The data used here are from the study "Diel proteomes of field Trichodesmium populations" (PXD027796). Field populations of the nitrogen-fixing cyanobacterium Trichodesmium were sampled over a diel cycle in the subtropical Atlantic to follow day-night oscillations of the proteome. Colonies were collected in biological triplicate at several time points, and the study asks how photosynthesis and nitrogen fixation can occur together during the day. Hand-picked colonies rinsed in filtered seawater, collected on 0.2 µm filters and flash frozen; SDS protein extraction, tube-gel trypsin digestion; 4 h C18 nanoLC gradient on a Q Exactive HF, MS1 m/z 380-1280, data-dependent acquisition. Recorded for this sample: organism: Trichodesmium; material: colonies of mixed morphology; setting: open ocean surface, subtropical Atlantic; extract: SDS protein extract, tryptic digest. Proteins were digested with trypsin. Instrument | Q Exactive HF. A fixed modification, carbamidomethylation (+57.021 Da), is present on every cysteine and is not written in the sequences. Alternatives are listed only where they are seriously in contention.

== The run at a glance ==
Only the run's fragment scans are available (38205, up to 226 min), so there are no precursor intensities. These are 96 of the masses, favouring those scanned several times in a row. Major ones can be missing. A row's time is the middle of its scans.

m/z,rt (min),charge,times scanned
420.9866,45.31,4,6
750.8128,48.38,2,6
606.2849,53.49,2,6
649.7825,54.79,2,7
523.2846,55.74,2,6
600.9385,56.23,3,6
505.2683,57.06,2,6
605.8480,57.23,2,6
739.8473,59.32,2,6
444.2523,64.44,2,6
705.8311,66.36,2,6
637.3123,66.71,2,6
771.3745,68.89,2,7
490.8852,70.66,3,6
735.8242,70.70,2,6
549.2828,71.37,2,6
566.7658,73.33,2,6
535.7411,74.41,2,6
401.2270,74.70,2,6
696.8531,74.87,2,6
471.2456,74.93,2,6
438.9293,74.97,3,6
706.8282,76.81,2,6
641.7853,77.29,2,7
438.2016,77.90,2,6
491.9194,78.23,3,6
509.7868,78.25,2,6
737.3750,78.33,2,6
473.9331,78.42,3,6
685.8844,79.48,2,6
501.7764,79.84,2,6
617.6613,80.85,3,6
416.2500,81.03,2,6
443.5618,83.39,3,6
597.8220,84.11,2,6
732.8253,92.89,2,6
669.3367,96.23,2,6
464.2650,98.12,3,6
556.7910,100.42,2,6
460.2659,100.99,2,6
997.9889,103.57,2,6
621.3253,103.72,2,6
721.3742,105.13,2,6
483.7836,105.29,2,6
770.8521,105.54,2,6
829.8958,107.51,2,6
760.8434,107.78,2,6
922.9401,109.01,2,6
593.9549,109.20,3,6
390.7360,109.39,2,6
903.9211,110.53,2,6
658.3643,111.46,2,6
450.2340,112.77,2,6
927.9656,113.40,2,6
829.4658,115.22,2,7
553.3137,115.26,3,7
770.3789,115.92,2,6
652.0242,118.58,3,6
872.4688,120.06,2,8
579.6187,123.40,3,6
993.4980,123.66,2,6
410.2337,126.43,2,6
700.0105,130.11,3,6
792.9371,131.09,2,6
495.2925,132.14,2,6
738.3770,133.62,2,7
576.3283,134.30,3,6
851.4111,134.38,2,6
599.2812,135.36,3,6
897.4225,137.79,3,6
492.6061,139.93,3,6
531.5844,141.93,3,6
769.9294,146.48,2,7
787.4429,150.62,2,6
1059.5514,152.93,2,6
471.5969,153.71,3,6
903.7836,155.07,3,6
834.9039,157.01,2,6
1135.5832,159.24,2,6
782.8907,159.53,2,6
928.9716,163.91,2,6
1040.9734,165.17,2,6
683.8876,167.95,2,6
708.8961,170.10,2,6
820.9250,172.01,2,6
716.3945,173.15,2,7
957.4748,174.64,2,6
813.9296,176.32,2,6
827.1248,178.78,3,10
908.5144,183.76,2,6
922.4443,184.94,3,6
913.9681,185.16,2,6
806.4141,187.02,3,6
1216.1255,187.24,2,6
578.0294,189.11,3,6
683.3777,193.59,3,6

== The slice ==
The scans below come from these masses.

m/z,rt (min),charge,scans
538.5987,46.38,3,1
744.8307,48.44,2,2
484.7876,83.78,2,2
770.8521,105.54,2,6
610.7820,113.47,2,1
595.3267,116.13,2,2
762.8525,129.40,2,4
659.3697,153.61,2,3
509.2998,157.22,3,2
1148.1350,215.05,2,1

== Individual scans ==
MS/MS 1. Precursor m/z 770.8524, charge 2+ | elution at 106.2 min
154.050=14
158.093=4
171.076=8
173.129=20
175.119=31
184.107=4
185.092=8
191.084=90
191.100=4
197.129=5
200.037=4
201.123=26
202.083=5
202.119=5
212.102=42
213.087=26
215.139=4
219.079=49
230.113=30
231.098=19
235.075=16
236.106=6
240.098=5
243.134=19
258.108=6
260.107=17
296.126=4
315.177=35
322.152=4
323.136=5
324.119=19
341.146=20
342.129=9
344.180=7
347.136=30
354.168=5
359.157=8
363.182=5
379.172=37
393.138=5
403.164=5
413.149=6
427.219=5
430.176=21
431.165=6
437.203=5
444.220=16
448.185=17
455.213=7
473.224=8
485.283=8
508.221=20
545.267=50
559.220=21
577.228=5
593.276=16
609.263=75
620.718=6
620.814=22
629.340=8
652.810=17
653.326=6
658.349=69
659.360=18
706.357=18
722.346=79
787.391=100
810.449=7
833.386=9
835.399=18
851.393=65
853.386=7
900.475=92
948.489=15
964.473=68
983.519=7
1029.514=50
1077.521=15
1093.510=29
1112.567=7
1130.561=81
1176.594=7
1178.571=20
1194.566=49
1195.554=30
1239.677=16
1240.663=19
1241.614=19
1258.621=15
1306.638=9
Annotated peaks: 175.119 = y1 +R, 322.152 = y2 +M[Oxidation], 379.172 = y3 +G, 508.221 = y4 +E, 609.263 = y5 +T, 722.346 = y6 +I, 851.393 = y7 +E, 964.473 = y8 +L, 1093.510 = y9 +E, 1194.566 = y10 +T, 219.079 = b2 +SM, 347.136 = b3 +Q, 448.185 = b4 +T, 577.228 = b5 +E, 158.093 = y1-NH3, 315.177 = y3-CH4SO, 444.220 = y4-CH4SO, 545.267 = y5-CH4SO, 658.349 = y6-CH4SO, 787.391 = y7-CH4SO, 833.386 = y7-H2O, 900.475 = y8-CH4SO, 1029.514 = y9-CH4SO, 1130.561 = y10-CH4SO, 1258.621 = y11-CH4SO, 652.810 = y11-H2O++, 430.176 = b4-H2O, 431.165 = b4-NH3, 559.220 = b5-H2O, 191.084 = a2, 341.146 = internal-QTE-H2O, 344.180 = internal-TEL, 359.157 = internal-QTE, 473.224 = internal-TELE
Hits:
* SMQTELEITEGM[Oxidation]R - 99%

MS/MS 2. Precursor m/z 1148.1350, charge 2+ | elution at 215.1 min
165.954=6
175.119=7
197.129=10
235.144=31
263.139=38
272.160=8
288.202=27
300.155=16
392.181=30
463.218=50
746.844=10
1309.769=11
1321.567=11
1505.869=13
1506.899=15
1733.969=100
Annotated peaks: 175.119 = y1 +R, 288.202 = y2 +I, 1309.769 = y11, 1733.969 = y15, 263.139 = b2 +YV, 392.181 = b3 +E, 463.218 = b4 +A, 235.144 = a2, 197.129 = internal-VP, 300.155 = internal-VEA
Hits:
* YVEAVPMPVLEVLPLIEDIR - 90%

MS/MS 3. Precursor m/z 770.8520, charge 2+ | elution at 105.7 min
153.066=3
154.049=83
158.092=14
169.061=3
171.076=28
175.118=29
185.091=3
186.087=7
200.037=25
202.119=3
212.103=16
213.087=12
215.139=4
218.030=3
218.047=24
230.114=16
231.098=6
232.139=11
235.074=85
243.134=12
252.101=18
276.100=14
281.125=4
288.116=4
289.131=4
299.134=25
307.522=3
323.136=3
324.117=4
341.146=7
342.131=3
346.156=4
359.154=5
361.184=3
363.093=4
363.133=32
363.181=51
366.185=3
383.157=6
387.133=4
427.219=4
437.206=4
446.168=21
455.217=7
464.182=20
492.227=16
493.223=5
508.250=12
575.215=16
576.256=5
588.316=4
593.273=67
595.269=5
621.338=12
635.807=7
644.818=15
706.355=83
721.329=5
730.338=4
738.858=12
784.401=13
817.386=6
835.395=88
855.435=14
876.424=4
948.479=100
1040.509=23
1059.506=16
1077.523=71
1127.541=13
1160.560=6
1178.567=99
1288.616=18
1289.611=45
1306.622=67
Annotated peaks: 175.118 = y1 +R, 363.181 = y3 +GM, 492.227 = y4 +E, 593.273 = y5 +T, 706.355 = y6 +I, 835.395 = y7 +E, 948.479 = y8 +L, 1077.523 = y9 +E, 1178.567 = y10 +T, 1306.622 = y11 +Q, 235.074 = b2 +SM[Oxidation], 363.133 = b3 +Q, 464.182 = b4 +T, 158.092 = y1-NH3, 289.131 = y2-NH3, 346.156 = y3-NH3, 817.386 = y7-H2O, 1059.506 = y9-H2O, 1160.560 = y10-H2O, 1288.616 = y11-H2O, 1289.611 = y11-NH3, 644.818 = y11-H2O++, 171.076 = b2-CH4SO, 299.134 = b3-CH4SO, 446.168 = b4-H2O, 575.215 = b5-H2O, 738.858 = prec-CH4SO++, 202.119 = internal-QT-CO, 212.103 = internal-QT-H2O, 213.087 = internal-TE-H2O, 215.139 = internal-IT, 230.114 = internal-QT, 231.098 = internal-TE, 243.134 = internal-EL, 276.100 = internal-M[Oxidation]Q, 288.116 = internal-TEG, 341.146 = internal-QTE-H2O, 359.154 = internal-QTE
Hits:
* SM[Oxidation]QTELEITEGMR - 99%

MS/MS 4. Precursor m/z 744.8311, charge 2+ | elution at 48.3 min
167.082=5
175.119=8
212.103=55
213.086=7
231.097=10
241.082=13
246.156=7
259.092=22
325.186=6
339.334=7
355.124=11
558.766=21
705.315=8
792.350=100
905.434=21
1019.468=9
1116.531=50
Annotated peaks: 175.119 = y1 +R, 246.156 = y2 +A, 705.315 = y6, 792.350 = y7 +S, 905.434 = y8 +I, 1019.468 = y9 +N, 1116.531 = y10 +P, 558.766 = y10++, 259.092 = b2 +EE, 241.082 = b2-H2O, 355.124 = b3-H2O, 231.097 = a2, 212.103 = internal-NP, 325.186 = internal-PNI
Hits:
* EENPNISSEENAR - 99%

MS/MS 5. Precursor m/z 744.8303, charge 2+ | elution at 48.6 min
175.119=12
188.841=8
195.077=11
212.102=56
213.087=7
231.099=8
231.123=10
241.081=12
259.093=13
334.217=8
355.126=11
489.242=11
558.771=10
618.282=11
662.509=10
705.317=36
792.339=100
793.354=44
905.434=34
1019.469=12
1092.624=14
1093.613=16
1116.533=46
The same precursor as scan 4 and at about the same time. Shared peaks include that scan's b2, y1, y6, y7, y8, y9, y10 and y10++.
Annotated peaks: 175.119 = y1 +R, 489.242 = y4 +ENA, 618.282 = y5 +E, 705.317 = y6 +S, 792.339 = y7 +S, 905.434 = y8 +I, 1019.469 = y9 +N, 1116.533 = y10 +P, 558.771 = y10++, 259.093 = b2 +EE, 241.081 = b2-H2O, 355.126 = b3-H2O, 231.099 = a2, 212.102 = internal-NP
Hits:
* EENPNISSEENAR - 99%

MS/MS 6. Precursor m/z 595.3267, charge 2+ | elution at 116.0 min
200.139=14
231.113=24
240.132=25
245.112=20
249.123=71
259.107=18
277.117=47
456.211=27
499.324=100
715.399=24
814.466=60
Annotated peaks: 499.324 = y5, 715.399 = y7 +TD, 814.466 = y8 +V, 277.117 = b2 +EF, 259.107 = b2-H2O, 249.123 = a2, 240.132 = internal-PAA
Hits:
* EFVVTDPAAIK - 90%

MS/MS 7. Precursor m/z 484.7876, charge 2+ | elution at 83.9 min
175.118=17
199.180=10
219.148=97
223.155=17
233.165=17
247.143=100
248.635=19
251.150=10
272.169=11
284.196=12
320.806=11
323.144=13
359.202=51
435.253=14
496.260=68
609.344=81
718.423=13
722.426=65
Annotated peaks: 175.118 = y1 +R, 272.169 = y2 +P, 359.202 = y3 +S, 496.260 = y4 +H, 248.635 = y4++, 609.344 = y5 +L, 722.426 = y6 +L, 435.253 = y7++ +F, 247.143 = b2 +VF, 219.148 = a2, 223.155 = internal-LH-CO, 251.150 = internal-LH
Hits:
* VFLLHSPR - 99%

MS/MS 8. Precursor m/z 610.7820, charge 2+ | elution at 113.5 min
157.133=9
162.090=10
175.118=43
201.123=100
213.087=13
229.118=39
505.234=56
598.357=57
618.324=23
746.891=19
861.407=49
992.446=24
Annotated peaks: 175.118 = y1 +R, 505.234 = y5, 618.324 = y6 +I, 861.407 = y8 +DQ, 992.446 = y9 +M, 229.118 = b2 +DI, 201.123 = a2
Hits:
* DIMDQISEGGR - 99%

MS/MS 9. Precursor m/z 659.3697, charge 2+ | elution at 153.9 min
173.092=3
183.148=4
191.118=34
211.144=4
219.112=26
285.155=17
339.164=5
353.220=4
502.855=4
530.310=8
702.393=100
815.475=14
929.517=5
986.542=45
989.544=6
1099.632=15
Annotated peaks: 173.092 = y2 +PG, 702.393 = y6, 815.475 = y7 +L, 929.517 = y8 +N, 986.542 = y9 +G, 1099.632 = y10 +I, 219.112 = b2 +AF, 989.544 = b9, 191.118 = a2, 183.148 = internal-LP-CO, 211.144 = internal-LP, 285.155 = internal-IGN, 530.310 = internal-PIYR
Hits:
* AFIGNLPIYRPG - 99%

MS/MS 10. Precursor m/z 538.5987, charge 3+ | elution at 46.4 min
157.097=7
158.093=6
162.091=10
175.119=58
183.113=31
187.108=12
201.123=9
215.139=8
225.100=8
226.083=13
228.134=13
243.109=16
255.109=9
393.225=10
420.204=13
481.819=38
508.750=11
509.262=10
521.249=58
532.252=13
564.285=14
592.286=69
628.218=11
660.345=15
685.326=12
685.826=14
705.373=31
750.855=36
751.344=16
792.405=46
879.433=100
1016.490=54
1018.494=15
Annotated peaks: 175.119 = y1 +R, 420.204 = y3 +MN, 521.249 = y4 +T, 592.286 = y5 +A, 705.373 = y6 +L, 792.405 = y7 +S, 879.433 = y8 +S, 1016.490 = y9 +H, 508.750 = y9++, 750.855 = y13++, 228.134 = b2 +IN, 158.093 = y1-NH3, 183.113 = internal-SL-H2O, 201.123 = internal-SL, 225.100 = internal-HS, 243.109 = internal-NQ
Hits:
* INQNQHSSLATMNR - 99%

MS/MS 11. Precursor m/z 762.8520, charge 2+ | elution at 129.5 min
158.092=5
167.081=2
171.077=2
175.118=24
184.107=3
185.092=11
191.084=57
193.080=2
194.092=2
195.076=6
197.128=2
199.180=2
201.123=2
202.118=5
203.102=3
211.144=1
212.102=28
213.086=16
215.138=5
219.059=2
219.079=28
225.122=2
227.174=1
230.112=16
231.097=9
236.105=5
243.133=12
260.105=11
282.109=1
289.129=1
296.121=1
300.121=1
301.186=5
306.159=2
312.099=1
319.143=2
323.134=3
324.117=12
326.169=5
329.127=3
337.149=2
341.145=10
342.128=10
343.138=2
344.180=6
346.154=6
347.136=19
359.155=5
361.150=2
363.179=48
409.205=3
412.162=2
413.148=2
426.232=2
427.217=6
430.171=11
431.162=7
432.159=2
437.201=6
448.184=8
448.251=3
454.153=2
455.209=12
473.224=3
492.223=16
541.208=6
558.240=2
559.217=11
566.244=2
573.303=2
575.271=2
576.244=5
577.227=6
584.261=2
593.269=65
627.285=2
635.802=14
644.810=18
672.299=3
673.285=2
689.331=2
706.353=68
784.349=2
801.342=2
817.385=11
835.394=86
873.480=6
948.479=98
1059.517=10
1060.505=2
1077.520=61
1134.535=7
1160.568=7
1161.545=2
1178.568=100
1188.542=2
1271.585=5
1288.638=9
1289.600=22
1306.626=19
Relative to scan 3, the neutral mass is about 16.00 Da lighter. Recurring here: that scan's y4, y5, y6, y7, y8, y9, y10 and y11. Moved by the same mass: scan 3's b2 to 219.079, b3 to 347.136, b4 to 448.184.
Annotated peaks: 175.118 = y1 +R, 306.159 = y2 +M, 363.179 = y3 +G, 492.223 = y4 +E, 593.269 = y5 +T, 706.353 = y6 +I, 835.394 = y7 +E, 948.479 = y8 +L, 1077.520 = y9 +E, 1178.568 = y10 +T, 1306.626 = y11 +Q, 219.079 = b2 +SM, 347.136 = b3 +Q, 448.184 = b4 +T, 577.227 = b5 +E, 158.092 = y1-NH3, 289.129 = y2-NH3, 346.154 = y3-NH3, 576.244 = y5-NH3, 689.331 = y6-NH3, 817.385 = y7-H2O, 1059.517 = y9-H2O, 1160.568 = y10-H2O, 1161.545 = y10-NH3, 1289.600 = y11-NH3, 644.810 = y11-H2O++, 329.127 = b3-H2O, 430.171 = b4-H2O, 431.162 = b4-NH3, 559.217 = b5-H2O, 672.299 = b6-H2O, 673.285 = b6-NH3, 801.342 = b7-H2O, 191.084 = a2, 319.143 = a3, 197.128 = internal-IT-H2O, 202.118 = internal-QT-CO, 203.102 = internal-TE-CO, 212.102 = internal-QT-H2O, 213.086 = internal-TE-H2O, 215.138 = internal-IT, 225.122 = internal-EL-H2O, 230.112 = internal-QT, 231.097 = internal-TE, 243.133 = internal-EL, 260.105 = internal-MQ, 326.169 = internal-TEL-H2O, 341.145 = internal-QTE-H2O, 344.180 = internal-TEL, 359.155 = internal-QTE, 361.150 = internal-MQT, 473.224 = internal-TELE
Hits:
* SMQTELEITEGMR - 99%

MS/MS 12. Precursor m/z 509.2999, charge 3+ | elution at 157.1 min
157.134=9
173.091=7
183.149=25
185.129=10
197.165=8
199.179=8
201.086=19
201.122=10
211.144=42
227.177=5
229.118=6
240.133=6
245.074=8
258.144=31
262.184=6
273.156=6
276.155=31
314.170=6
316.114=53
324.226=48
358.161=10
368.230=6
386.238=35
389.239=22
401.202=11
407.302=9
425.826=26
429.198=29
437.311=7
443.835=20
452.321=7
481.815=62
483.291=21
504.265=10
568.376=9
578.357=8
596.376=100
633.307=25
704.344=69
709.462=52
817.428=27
Annotated peaks: 276.155 = y2 +EK, 389.239 = y3 +I, 504.265 = y4 +D, 633.307 = y5 +E, 704.344 = y6 +A, 817.428 = y7 +L, 273.156 = b3 +SGK, 483.291 = b5 +PL, 596.376 = b6 +L, 709.462 = b7 +I, 258.144 = y2-H2O, 157.134 = internal-LA-CO, 173.091 = internal-AE-CO, 183.149 = internal-PL-CO, 185.129 = internal-LA, 199.179 = internal-LL-CO, 201.086 = internal-AE, 201.122 = internal-DI-CO, 211.144 = internal-PL, 227.177 = internal-LL, 229.118 = internal-DI, 245.074 = internal-ED, 314.170 = internal-LAE, 316.114 = internal-AED, 324.226 = internal-PLL, 358.161 = internal-EDI, 429.198 = internal-LAED, 437.311 = internal-PLLI, 452.321 = internal-KPLL
Hits:
* SGKPLLILAEDIEK - 99%

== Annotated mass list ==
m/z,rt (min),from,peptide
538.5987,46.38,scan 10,INQNQHSSLATMNR
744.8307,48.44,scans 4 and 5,EENPNISSEENAR
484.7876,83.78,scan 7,VFLLHSPR
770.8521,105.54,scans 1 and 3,SMQTELEITEGM[Oxidation]R
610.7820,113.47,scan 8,DIMDQISEGGR
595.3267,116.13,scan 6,EFVVTDPAAIK
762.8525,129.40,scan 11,SMQTELEITEGMR
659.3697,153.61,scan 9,AFIGNLPIYRPG
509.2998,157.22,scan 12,SGKPLLILAEDIEK
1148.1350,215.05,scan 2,YVEAVPMPVLEVLPLIEDIR